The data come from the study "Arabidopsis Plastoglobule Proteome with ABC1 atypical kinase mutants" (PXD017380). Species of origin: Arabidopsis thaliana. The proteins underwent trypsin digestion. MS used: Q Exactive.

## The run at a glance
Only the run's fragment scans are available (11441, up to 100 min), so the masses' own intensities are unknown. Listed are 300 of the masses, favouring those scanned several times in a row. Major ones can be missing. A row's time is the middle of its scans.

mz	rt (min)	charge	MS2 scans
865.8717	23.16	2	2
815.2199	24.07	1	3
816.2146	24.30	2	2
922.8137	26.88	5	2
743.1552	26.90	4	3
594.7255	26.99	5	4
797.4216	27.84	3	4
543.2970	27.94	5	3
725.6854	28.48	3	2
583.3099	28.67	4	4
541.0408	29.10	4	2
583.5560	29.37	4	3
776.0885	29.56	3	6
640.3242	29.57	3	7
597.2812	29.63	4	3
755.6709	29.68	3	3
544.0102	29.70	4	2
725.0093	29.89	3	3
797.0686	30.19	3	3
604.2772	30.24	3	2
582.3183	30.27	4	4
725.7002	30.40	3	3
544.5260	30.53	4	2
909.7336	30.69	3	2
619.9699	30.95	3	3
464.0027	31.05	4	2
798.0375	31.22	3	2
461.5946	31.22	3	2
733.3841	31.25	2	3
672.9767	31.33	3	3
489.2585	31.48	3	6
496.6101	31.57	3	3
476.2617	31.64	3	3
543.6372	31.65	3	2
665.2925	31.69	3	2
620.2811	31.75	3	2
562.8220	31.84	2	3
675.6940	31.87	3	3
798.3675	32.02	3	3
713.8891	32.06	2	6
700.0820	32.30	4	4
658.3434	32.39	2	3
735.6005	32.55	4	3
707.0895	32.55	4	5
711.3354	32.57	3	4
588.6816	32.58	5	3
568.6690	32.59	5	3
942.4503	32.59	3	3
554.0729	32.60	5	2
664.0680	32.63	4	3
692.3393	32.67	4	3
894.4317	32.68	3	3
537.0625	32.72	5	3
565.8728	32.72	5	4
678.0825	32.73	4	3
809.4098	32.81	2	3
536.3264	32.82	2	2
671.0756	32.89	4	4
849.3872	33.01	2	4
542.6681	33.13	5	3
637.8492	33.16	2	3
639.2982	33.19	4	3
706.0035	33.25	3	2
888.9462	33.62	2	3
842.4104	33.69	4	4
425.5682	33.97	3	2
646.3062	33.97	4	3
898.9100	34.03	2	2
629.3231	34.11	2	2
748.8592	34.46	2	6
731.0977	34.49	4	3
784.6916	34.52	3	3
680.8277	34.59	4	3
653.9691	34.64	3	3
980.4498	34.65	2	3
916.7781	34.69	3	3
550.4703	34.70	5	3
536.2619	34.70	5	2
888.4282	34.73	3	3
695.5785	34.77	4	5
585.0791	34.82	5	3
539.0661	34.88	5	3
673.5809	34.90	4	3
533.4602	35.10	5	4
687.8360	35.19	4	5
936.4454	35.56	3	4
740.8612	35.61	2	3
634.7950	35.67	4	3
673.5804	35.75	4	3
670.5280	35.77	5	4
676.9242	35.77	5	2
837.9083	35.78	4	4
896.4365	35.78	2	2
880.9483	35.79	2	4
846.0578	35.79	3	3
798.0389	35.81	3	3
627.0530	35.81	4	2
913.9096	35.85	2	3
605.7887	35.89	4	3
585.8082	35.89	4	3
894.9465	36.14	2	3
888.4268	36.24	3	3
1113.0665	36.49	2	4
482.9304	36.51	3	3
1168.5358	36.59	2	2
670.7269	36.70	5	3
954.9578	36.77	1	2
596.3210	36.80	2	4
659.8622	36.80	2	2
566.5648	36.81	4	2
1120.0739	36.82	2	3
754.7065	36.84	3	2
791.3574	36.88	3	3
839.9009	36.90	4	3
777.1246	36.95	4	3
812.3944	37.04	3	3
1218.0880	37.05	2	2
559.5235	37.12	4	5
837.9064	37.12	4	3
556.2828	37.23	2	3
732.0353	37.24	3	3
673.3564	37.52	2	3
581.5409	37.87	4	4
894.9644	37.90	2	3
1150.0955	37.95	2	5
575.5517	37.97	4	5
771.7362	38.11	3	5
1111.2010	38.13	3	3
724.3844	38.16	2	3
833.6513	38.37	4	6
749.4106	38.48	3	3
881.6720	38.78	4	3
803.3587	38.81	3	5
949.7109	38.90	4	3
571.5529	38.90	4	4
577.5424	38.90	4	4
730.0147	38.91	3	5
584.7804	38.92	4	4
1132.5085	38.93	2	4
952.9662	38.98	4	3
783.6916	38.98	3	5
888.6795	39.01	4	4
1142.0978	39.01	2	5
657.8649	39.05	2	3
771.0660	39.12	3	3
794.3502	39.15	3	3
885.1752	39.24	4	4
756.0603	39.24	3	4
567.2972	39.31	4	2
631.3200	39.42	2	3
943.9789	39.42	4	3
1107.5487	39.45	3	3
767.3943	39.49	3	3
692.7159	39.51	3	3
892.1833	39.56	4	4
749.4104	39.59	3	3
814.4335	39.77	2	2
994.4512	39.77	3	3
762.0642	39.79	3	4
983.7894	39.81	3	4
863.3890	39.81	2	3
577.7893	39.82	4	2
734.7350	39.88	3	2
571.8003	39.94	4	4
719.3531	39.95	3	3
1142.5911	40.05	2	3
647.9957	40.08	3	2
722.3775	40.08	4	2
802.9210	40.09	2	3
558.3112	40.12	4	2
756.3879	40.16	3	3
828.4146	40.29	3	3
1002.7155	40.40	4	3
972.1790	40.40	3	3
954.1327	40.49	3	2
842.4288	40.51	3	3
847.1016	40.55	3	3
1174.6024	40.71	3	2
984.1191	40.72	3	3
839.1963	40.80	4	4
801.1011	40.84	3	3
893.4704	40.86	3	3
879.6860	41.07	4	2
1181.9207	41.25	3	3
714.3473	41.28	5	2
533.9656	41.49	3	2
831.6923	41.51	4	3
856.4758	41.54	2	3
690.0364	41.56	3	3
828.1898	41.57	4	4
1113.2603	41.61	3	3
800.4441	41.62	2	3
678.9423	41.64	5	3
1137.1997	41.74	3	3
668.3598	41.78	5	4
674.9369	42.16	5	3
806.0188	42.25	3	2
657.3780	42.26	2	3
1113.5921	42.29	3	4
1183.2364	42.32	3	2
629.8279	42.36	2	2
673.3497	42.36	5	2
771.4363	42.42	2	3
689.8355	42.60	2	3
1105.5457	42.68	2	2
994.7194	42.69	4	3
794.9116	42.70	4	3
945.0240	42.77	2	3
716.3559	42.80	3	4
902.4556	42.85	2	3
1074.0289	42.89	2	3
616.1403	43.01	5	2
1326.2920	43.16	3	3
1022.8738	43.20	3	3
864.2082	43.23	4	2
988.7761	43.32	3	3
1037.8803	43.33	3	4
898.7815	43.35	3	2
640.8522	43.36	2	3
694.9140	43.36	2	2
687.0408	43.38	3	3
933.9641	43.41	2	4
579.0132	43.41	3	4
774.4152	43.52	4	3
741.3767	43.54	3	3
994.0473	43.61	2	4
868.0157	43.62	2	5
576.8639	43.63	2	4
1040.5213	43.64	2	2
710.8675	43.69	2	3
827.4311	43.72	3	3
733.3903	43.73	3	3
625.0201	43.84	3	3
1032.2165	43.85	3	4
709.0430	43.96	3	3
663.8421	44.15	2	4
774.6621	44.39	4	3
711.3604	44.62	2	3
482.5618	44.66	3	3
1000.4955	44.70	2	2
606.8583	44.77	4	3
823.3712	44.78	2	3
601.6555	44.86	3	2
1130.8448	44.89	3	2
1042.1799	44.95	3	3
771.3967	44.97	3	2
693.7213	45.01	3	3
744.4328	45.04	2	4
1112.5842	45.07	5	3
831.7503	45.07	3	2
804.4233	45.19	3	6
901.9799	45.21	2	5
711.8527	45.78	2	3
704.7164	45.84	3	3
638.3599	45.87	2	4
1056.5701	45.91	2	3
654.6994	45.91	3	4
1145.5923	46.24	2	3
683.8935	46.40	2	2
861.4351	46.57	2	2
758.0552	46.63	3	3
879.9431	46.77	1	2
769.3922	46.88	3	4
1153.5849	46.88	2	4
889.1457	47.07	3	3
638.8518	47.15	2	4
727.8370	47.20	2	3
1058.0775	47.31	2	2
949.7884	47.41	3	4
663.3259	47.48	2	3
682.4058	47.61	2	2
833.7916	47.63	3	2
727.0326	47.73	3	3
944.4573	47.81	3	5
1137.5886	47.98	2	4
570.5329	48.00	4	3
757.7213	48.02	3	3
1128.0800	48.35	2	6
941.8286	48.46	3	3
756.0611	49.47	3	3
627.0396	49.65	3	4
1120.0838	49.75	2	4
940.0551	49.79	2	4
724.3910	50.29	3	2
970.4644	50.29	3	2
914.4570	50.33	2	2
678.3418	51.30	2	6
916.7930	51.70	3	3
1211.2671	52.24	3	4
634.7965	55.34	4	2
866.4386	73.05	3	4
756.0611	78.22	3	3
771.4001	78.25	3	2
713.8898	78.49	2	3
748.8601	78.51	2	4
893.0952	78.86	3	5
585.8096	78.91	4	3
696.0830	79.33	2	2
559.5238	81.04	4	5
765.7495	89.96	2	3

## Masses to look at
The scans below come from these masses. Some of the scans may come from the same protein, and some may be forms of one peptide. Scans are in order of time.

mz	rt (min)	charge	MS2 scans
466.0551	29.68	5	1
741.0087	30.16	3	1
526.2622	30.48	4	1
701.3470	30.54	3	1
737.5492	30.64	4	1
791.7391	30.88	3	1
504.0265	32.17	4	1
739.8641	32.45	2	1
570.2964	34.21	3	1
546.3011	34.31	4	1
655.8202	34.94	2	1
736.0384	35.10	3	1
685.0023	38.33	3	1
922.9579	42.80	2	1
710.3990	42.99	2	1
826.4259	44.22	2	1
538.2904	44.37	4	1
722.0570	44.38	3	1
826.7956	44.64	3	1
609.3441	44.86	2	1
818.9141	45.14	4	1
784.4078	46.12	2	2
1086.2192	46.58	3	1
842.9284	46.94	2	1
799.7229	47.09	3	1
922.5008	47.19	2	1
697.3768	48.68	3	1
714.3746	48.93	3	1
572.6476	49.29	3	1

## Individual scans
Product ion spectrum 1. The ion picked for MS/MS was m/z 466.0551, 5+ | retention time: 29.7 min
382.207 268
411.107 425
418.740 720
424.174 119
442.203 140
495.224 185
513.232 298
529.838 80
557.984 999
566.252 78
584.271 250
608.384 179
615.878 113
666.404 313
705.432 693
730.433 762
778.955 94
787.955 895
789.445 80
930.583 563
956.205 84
Putative peptide: DSPAAAAAPDGATATKPKPPPIGPK
Certainty: fairly high, 90%
Not ruled out: none
Ions assigned: 608.384 [y6], 705.432 [y7], 930.583 [y9], 529.838 [y10(2+)], 615.878 [y12(2+)], 666.404 [y13(2+)], 730.433 [y15(2+)], 787.955 [y16(2+)], 557.984 [y17(3+)], 513.232 [b6], 584.271 [b7], 778.955 [y16-H2O(2+)], 495.224 [b6-H2O], 566.252 [b7-H2O], 382.207 [internal PAAAA]

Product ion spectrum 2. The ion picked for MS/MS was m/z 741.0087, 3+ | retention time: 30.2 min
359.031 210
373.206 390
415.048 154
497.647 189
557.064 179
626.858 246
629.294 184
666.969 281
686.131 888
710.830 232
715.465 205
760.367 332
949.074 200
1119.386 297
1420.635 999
Putative peptide: NEETEVVTETNEEKTDPEK
Certainty: low, 60%
Not ruled out: none
Ions assigned: 373.206 [y3], 1420.635 [y12], 710.830 [y12(2+)], 760.367 [y13(2+)]

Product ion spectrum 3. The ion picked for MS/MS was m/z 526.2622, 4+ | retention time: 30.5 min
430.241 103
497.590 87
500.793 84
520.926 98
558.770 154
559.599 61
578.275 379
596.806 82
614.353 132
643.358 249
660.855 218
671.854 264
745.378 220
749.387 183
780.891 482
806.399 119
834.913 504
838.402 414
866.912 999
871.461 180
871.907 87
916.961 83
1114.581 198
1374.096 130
Putative peptide: VGNVGDAM(ox)DIDKEVGRPGEK
Certainty: fairly high, 90%
Not ruled out: none
Ions assigned: 643.358 [y6], 871.461 [y8], 1114.581 [y10], 671.854 [y12(2+)], 745.378 [y13(2+)], 780.891 [y14(2+)], 520.926 [y14(3+)], 838.402 [y15(2+)], 866.912 [y16(2+)], 578.275 [y16(3+)], 806.399 [y15-CH4SO(2+)], 834.913 [y16-CH4SO(2+)]

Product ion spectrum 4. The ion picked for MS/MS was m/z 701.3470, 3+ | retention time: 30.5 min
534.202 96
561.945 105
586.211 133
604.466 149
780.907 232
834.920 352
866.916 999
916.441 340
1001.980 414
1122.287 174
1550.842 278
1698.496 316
Putative peptide: VGNVGDAM(ox)DIDKEVGRPGEK
Certainty: low, 60%
Not ruled out: none
Ions assigned: 866.916 [y16(2+)], 916.441 [y17(2+)], 1001.980 [y19(2+)]

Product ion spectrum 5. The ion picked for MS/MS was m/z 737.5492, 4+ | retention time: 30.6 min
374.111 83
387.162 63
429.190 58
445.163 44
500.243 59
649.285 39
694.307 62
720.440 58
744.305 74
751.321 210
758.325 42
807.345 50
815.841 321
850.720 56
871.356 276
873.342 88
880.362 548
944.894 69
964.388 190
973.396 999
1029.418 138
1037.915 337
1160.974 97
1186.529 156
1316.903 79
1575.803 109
Putative peptide: LADEAEDEEGEEEDAEHEEEEEKEK
Certainty: fairly high, 90%
Not ruled out: none
Ions assigned: 1186.529 [y9], 751.321 [y12(2+)], 815.841 [y13(2+)], 880.362 [y14(2+)], 944.894 [y15(2+)], 973.396 [y16(2+)], 1037.915 [y17(2+)], 500.243 [b5], 744.305 [b7], 873.342 [b8], 649.285 [y10-H2O(2+)], 871.356 [y14-H2O(2+)], 964.388 [y16-H2O(2+)], 1029.418 [y17-NH3(2+)]

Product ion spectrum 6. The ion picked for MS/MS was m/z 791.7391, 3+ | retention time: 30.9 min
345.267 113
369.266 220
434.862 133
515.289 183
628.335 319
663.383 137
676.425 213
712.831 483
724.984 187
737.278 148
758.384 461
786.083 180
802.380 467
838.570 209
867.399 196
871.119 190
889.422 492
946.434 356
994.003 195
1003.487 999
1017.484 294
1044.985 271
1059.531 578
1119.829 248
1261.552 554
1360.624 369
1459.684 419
Putative peptide: AALLLGTHHVVEDQSSSGNQGPR
Certainty: fairly high, 90%
Not ruled out: none
Ions assigned: 628.335 [y6], 802.380 [y8], 889.422 [y9], 1017.484 [y10], 1261.552 [y12], 1360.624 [y13], 1459.684 [y14], 867.399 [y16(2+)], 946.434 [y18(2+)], 1059.531 [y20(2+)], 786.083 [prec-NH3(3+)]

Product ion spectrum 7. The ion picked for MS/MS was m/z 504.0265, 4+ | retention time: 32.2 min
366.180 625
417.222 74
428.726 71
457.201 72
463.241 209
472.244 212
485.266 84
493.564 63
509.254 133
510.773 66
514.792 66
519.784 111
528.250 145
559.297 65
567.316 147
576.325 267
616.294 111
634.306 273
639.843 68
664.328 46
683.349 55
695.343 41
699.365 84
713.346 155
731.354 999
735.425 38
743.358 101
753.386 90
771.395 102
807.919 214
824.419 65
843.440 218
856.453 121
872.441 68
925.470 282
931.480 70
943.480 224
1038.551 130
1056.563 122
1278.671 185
Putative peptide: ILTAAQHPHLSIPETEAGK
Certainty: fairly high, 90%
Not ruled out: none
Ions assigned: 634.306 [y6], 731.354 [y7], 366.180 [y7(2+)], 931.480 [y9], 1278.671 [y12], 639.843 [y12(2+)], 807.919 [y15(2+)], 843.440 [y16(2+)], 735.425 [b7], 485.266 [b9(2+)], 616.294 [y6-H2O], 713.346 [y7-H2O], 699.365 [y13-H2O(2+)], 576.325 [b11-H2O(2+)], 925.470 [b18-NH3(2+)]

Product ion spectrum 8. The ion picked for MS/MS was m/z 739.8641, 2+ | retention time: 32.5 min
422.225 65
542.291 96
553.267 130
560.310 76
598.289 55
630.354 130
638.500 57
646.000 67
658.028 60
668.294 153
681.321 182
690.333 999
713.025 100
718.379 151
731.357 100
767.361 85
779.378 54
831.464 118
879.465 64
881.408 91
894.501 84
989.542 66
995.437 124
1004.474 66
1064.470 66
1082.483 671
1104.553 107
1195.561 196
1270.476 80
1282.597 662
Putative peptide: VPSLSNNVDMSSTK
Certainty: high, 99%
Not ruled out: none
Ions assigned: 422.225 [y4], 553.267 [y5], 668.294 [y6], 767.361 [y7], 881.408 [y8], 1082.483 [y10], 1195.561 [y11], 598.289 [y11(2+)], 1282.597 [y12], 690.333 [y13(2+)], 1064.470 [y10-H2O], 681.321 [y13-H2O(2+)], 731.357 [prec-NH3(2+)]

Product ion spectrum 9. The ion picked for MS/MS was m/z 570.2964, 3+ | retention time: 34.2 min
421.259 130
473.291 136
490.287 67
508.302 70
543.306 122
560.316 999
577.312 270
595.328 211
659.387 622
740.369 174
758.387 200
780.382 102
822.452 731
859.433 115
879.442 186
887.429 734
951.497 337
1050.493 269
Putative peptide: HAVLSSYEYVSQGLR
Certainty: high, 99%
Not ruled out: none
Ions assigned: 473.291 [y4], 560.316 [y5], 659.387 [y6], 822.452 [y7], 951.497 [y8], 421.259 [b4], 595.328 [b6], 758.387 [b7], 887.429 [b8], 1050.493 [b9], 490.287 [b5-H2O], 577.312 [b6-H2O], 740.369 [b7-H2O], 859.433 [a8]

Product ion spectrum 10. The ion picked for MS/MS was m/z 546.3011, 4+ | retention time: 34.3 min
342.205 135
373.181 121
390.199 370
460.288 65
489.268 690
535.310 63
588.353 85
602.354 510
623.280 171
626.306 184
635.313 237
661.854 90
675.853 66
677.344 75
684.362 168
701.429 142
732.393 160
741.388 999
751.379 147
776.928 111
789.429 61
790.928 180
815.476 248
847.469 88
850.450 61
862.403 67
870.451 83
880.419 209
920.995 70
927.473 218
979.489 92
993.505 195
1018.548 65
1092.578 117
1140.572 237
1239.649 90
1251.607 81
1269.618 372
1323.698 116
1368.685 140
Putative peptide: LVEFLEKPHATTDVLVNEK
Certainty: high, 99%
Not ruled out: none
Ions assigned: 390.199 [y3], 701.429 [y6], 1018.548 [y9], 1323.698 [y12], 920.995 [y16(2+)], 342.205 [b3], 489.268 [b4], 602.354 [b5], 741.388 [b13(2+)], 790.928 [b14(2+)], 847.469 [b15(2+)], 373.181 [y3-NH3], 732.393 [b13-H2O(2+)], 623.280 [internal PHATTD]

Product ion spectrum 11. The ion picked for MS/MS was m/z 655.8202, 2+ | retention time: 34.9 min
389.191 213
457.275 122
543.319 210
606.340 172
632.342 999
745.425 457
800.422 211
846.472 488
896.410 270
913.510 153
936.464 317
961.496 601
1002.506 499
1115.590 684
Putative peptide: DAYDTLGAEVTR
Certainty: fairly high, 90%
Not ruled out: none
Ions assigned: 632.342 [y6], 745.425 [y7], 846.472 [y8], 961.496 [y9]

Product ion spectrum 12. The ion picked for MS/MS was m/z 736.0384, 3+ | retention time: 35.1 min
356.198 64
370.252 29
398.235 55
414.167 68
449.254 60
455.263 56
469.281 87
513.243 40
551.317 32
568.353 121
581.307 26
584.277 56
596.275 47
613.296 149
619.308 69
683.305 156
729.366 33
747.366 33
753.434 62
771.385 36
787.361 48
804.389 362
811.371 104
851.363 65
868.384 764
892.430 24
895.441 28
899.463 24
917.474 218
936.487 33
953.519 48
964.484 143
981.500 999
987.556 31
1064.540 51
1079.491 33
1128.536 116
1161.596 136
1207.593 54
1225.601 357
Putative peptide: IGQVAVGGAGGNPFLGQSM(ox)SSQK
Certainty: fairly high, 90%
Not ruled out: none
Ions assigned: 596.275 [y5], 683.305 [y6], 811.371 [y7], 868.384 [y8], 1128.536 [y10], 1225.601 [y11], 613.296 [y11(2+)], 398.235 [b4], 469.281 [b5], 568.353 [b6], 753.434 [b9], 981.500 [b12], 619.308 [y6-CH4SO], 747.366 [y7-CH4SO], 804.389 [y8-CH4SO], 851.363 [y8-NH3], 917.474 [y9-CH4SO], 1064.540 [y10-CH4SO], 1161.596 [y11-CH4SO], 1207.593 [y11-H2O], 551.317 [b6-NH3], 964.484 [b12-NH3], 953.519 [a12], 356.198 [internal GQVA]

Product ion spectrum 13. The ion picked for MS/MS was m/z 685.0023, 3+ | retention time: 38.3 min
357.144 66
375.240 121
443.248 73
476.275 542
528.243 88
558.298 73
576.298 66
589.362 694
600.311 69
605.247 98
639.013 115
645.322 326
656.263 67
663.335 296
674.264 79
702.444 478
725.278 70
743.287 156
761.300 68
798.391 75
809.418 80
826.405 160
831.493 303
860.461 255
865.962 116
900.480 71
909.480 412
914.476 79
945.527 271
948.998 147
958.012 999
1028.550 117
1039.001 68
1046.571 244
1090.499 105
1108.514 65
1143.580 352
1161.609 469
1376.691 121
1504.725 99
Putative peptide: ASSEETSSIDTNELITDLK
Certainty: fairly high, 90%
Not ruled out: none
Ions assigned: 476.275 [y4], 589.362 [y5], 702.444 [y6], 831.493 [y7], 945.527 [y8], 1046.571 [y9], 1161.609 [y10], 605.247 [b6], 357.144 [b4-H2O], 674.264 [b7-H2O], 761.300 [b8-H2O]

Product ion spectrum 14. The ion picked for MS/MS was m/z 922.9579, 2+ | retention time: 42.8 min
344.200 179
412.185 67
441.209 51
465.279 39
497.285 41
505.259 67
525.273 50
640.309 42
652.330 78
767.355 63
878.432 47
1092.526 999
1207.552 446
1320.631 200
Putative peptide: ITFYLDPEVDFTQEK
Certainty: fairly high, 90%
Not ruled out: none
Ions assigned: 505.259 [y4], 652.330 [y5], 767.355 [y6], 1092.526 [y9], 1207.552 [y10], 1320.631 [y11], 525.273 [b4], 344.200 [b3-H2O], 412.185 [internal TFY]

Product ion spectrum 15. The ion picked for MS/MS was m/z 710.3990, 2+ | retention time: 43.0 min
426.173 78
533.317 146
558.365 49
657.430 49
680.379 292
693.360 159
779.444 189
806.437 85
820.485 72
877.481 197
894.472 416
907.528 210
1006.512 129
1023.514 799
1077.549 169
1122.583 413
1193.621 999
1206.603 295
Putative peptide: LLAVEDVFSITGR
Certainty: high, 99%
Not ruled out: none
Ions assigned: 680.379 [y6], 779.444 [y7], 894.472 [y8], 1023.514 [y9], 1122.583 [y10], 1193.621 [y11]

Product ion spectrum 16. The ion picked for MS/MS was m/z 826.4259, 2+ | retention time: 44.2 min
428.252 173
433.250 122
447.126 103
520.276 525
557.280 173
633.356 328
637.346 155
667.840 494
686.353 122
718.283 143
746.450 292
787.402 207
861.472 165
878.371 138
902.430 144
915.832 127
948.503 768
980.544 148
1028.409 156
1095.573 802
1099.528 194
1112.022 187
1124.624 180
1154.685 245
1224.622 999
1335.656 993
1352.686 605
Putative peptide: LWQEFSDIISQASK
Certainty: high, 99%
Not ruled out: none
Ions assigned: 433.250 [y4], 520.276 [y5], 633.356 [y6], 746.450 [y7], 861.472 [y8], 948.503 [y9], 1095.573 [y10], 1224.622 [y11], 1352.686 [y12], 557.280 [b4], 1335.656 [y12-NH3], 667.840 [y12-H2O(2+)]

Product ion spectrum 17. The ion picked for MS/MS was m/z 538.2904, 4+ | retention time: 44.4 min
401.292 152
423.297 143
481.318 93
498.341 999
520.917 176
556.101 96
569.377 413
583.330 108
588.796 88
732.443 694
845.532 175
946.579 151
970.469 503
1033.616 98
Putative peptide: VPIIC(cam)TGNDFSTLYAPLIR
Certainty: high, 99%
Not ruled out: none
Ions assigned: 401.292 [y3], 498.341 [y4], 569.377 [y5], 732.443 [y6], 845.532 [y7], 946.579 [y8], 1033.616 [y9], 423.297 [b4], 583.330 [b5], 970.469 [b9], 481.318 [y4-NH3]

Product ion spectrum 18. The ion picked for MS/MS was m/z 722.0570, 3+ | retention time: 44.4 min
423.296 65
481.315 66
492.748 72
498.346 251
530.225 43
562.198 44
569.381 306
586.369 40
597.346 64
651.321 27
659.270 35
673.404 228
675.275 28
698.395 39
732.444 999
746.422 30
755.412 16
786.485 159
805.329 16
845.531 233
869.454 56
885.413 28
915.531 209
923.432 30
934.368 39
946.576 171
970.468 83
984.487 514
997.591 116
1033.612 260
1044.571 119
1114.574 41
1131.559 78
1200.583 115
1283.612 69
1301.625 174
Compared with scan 17, this peptide measures about 14.02 Da heavier. Shared peaks include scan 17's b4, y4, y5, y6, y7, y8 and y9. Moved by the same mass: scan 17's b5 to 597.346, b9 to 984.487.
Putative peptide: VPIIC(pam)TGNDFSTLYAPLIR
Certainty: fairly high, 90%
Not ruled out: none
Ions assigned: 498.346 [y4], 569.381 [y5], 732.444 [y6], 845.531 [y7], 946.576 [y8], 1033.612 [y9], 423.296 [b4], 597.346 [b5], 698.395 [b6], 755.412 [b7], 869.454 [b8], 984.487 [b9], 1131.559 [b10], 481.315 [y4-NH3], 1200.583 [b11-H2O], 1301.625 [b12-H2O]

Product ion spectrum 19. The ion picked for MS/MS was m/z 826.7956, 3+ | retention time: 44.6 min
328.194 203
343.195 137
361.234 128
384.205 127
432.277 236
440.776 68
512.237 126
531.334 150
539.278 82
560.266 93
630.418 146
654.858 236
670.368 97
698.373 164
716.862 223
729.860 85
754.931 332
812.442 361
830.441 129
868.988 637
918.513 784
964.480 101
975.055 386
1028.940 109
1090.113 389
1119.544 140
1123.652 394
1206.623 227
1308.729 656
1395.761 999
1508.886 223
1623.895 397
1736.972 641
Putative peptide: NSVTQIVLDLSGQNEHLVVATLK
Certainty: high, 99%
Not ruled out: none
Ions assigned: 432.277 [y4], 630.418 [y6], 440.776 [y8(2+)], 1123.652 [y10], 1308.729 [y12], 654.858 [y12(2+)], 1395.761 [y13], 698.373 [y13(2+)], 754.931 [y14(2+)], 1623.895 [y15], 812.442 [y15(2+)], 1736.972 [y16], 868.988 [y16(2+)], 918.513 [y17(2+)], 975.055 [y18(2+)], 512.237 [b5-H2O], 343.195 [internal TQI]

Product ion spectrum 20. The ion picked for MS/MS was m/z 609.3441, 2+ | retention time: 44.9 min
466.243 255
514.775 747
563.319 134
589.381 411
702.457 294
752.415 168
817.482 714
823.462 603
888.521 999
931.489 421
Putative peptide: DTIADIITSIR
Certainty: fairly high, 85%
Not ruled out: none
Ions assigned: 702.457 [y6], 817.482 [y7], 888.521 [y8]

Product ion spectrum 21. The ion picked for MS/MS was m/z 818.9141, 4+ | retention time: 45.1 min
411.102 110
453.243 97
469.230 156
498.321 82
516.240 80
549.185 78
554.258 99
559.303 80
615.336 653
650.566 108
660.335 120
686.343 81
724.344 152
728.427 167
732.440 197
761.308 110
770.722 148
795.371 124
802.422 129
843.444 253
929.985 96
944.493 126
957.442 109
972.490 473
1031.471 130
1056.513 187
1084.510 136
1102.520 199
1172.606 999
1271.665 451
Putative peptide: ELVDDLAM(ox)QAVANPQVQYVSIEDIPEEIK
Certainty: fairly high, 90%
Not ruled out: none
Ions assigned: 615.336 [y5], 728.427 [y6], 843.444 [y7], 972.490 [y8], 1172.606 [y10], 1271.665 [y11], 1031.471 [b9], 1102.520 [b10], 1084.510 [b10-H2O], 469.230 [internal IPEE]

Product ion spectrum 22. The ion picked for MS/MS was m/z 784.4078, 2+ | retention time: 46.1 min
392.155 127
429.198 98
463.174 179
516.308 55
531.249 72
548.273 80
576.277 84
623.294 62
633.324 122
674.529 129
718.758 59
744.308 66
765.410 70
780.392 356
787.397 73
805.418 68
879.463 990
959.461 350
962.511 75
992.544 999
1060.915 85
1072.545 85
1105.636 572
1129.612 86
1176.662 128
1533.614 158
Putative peptide: FDEALIVFDEITR
Certainty: high, 99%
Not ruled out: none
Ions assigned: 633.324 [y5], 780.392 [y6], 879.463 [y7], 992.544 [y8], 1105.636 [y9], 1176.662 [y10], 463.174 [b4], 576.277 [b5], 548.273 [a5], 429.198 [internal DEAL]

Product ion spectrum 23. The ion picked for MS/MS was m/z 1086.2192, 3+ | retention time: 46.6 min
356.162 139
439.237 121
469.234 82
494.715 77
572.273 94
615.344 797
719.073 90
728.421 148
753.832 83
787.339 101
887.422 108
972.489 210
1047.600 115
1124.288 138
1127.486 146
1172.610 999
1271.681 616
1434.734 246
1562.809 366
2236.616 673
Compared with scan 21, this peptide measures about 15.99 Da lighter. The peaks in common include that scan's y5, y6, y8, y10 and y11.
Putative peptide: ELVDDLAMQAVANPQVQYVSIEDIPEEIK
Certainty: fairly high, 90%
Not ruled out: none
Ions assigned: 615.344 [y5], 728.421 [y6], 972.489 [y8], 1172.610 [y10], 1271.681 [y11], 1434.734 [y12], 1562.809 [y13], 887.422 [b8], 469.234 [internal IPEE]

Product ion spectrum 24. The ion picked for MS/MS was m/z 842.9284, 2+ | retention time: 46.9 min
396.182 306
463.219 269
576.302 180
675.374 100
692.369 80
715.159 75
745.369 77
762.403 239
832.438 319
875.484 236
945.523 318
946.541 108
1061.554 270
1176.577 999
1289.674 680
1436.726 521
Putative peptide: TFFLDDALSVLNSDK
Certainty: high, 99%
Not ruled out: none
Ions assigned: 463.219 [y4], 576.302 [y5], 675.374 [y6], 762.403 [y7], 875.484 [y8], 946.541 [y9], 1061.554 [y10], 1176.577 [y11], 1289.674 [y12], 1436.726 [y13], 745.369 [y7-NH3]

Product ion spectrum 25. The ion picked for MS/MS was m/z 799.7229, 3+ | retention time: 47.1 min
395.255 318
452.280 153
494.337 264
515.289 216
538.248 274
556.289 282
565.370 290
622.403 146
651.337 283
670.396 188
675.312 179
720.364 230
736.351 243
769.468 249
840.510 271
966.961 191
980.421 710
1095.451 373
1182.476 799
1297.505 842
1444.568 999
Putative peptide: FQPALLVAIFDSDEDSDSSNVK
Certainty: fairly high, 90%
Not ruled out: none
Ions assigned: 736.351 [y7], 980.421 [y9], 1095.451 [y10], 1182.476 [y11], 1297.505 [y12], 1444.568 [y13], 670.396 [b6], 769.468 [b7], 840.510 [b8], 494.337 [internal PALLV], 565.370 [internal PALLVA]

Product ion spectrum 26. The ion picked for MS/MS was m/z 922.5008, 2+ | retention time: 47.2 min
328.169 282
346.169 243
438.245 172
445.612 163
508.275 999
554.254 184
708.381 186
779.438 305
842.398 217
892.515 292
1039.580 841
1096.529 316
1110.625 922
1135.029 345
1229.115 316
Putative peptide: STSPFTLAFLASLPYTK
Certainty: fairly high, 90%
Not ruled out: none
Ions assigned: 508.275 [y4], 708.381 [y6], 779.438 [y7], 892.515 [y8], 1039.580 [y9], 1110.625 [y10], 438.245 [y8-NH3(2+)]

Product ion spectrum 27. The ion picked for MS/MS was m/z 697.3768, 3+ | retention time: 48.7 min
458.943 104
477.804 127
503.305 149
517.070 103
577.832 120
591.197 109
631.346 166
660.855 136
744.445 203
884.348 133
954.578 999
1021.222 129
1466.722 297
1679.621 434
Putative peptide: NFLTPETWFPIIQSQLR
Certainty: low, 60%
Not ruled out: none
Ions assigned: 631.346 [y5], 744.445 [y6], 954.578 [y8]

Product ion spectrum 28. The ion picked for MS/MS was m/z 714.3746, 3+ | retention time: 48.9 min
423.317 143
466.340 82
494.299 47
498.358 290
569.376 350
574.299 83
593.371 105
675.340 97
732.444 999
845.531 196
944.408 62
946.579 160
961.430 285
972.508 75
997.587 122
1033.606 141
Putative peptide: VPIIC(triox)TGNDFSTLYAPLIR
Certainty: very low, 35%
Not ruled out: none
Ions assigned: 569.376 [y5], 732.444 [y6], 845.531 [y7], 946.579 [y8], 1033.606 [y9], 574.299 [b5], 675.340 [b6], 961.430 [b9], 944.408 [b9-NH3]

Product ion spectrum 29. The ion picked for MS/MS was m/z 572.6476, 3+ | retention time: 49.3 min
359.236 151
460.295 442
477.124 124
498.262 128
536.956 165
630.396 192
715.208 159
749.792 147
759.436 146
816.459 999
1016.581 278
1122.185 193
Putative peptide: DGVSELVSIGEAVTALR
Certainty: fairly high, 90%
Not ruled out: none
Ions assigned: 359.236 [y3], 460.295 [y4], 630.396 [y6], 759.436 [y7], 816.459 [y8], 1016.581 [y10]

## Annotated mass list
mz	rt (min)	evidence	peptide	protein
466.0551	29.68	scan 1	DSPAAAAAPDGATATKPKPPPIGPK	PSAE1
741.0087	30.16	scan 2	NEETEVVTETNEEKTDPEK (uncertain)	At1g29470, if the peptide is right
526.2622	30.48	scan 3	VGNVGDAM(ox)DIDKEVGRPGEK	NIH
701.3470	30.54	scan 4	VGNVGDAM(ox)DIDKEVGRPGEK (uncertain)	NIH, if the peptide is right
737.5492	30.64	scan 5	LADEAEDEEGEEEDAEHEEEEEKEK	DEK4
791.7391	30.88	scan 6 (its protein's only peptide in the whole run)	AALLLGTHHVVEDQSSSGNQGPR	VLN3 (rests on one peptide)
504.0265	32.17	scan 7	ILTAAQHPHLSIPETEAGK	MIRO1
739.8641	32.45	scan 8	VPSLSNNVDMSSTK	NIH
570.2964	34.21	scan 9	HAVLSSYEYVSQGLR	RCA
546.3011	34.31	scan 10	LVEFLEKPHATTDVLVNEK	DEK4
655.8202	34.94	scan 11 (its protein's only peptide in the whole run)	DAYDTLGAEVTR	NUP93A (rests on one peptide)
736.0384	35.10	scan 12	IGQVAVGGAGGNPFLGQSM(ox)SSQK	FTSH5
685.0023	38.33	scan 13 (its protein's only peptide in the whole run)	ASSEETSSIDTNELITDLK	CURT1A (rests on one peptide)
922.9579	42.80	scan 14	ITFYLDPEVDFTQEK	ABCC2
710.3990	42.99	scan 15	LLAVEDVFSITGR	TUFA
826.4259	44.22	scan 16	LWQEFSDIISQASK	Nucleoporin (A0A178UWW7)
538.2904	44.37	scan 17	VPIIC(cam)TGNDFSTLYAPLIR	RCA
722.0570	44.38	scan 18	VPIIC(pam)TGNDFSTLYAPLIR	RCA
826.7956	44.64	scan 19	NSVTQIVLDLSGQNEHLVVATLK	Nucleoporin (A0A178UWW7)
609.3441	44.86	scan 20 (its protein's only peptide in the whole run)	DTIADIITSIR	rps8 (rests on one peptide)
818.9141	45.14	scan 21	ELVDDLAM(ox)QAVANPQVQYVSIEDIPEEIK	PETs
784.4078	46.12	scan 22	FDEALIVFDEITR	NIH
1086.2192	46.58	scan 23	ELVDDLAMQAVANPQVQYVSIEDIPEEIK	PETs
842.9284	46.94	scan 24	TFFLDDALSVLNSDK	NIH
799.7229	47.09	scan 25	FQPALLVAIFDSDEDSDSSNVK	Nucleoporin (A0A178UWW7)
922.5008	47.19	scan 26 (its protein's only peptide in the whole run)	STSPFTLAFLASLPYTK	Vacuolar membrane protease (Q0WVZ7) (rests on one peptide)
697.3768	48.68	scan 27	NFLTPETWFPIIQSQLR (uncertain)	Nucleoporin (A0A178UWW7), if the peptide is right
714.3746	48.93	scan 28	VPIIC(triox)TGNDFSTLYAPLIR (only a guess)	RCA, if the peptide is right
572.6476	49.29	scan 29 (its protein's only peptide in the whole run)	DGVSELVSIGEAVTALR	HOS1 (rests on one peptide)

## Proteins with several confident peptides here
- Scans 3, 8, 22 and 24: 4 peptides of DExH-box ATP-dependent RNA helicase DExH2 (NIH, F4IDQ6). These scans cover residues 404-418, 956-982 and 1028-1047 of its 1576 residues. Scan 4 may belong here too.
- Scans 5 and 10: 2 peptides of DEK domain-containing chromatin-associated protein 4 (DEK4, F4K4Y5). These scans cover residues 461-479 and 742-766 of its 778 residues.
- Scans 9, 17 and 18: 2 peptides of Ribulose bisphosphate carboxylase/oxygenase activase, chloroplastic (RCA, P10896). These scans cover residues 106-120 and 278-296 of its 474 residues. Scan 28 may belong here too.
- Scans 16, 19 and 25: 3 peptides of Nucleoporin (AXX17_At4g44080, A0A178UWW7). These scans cover residues 929-951, 959-980 and 1050-1063 of its 1968 residues. Scan 27 may belong here too.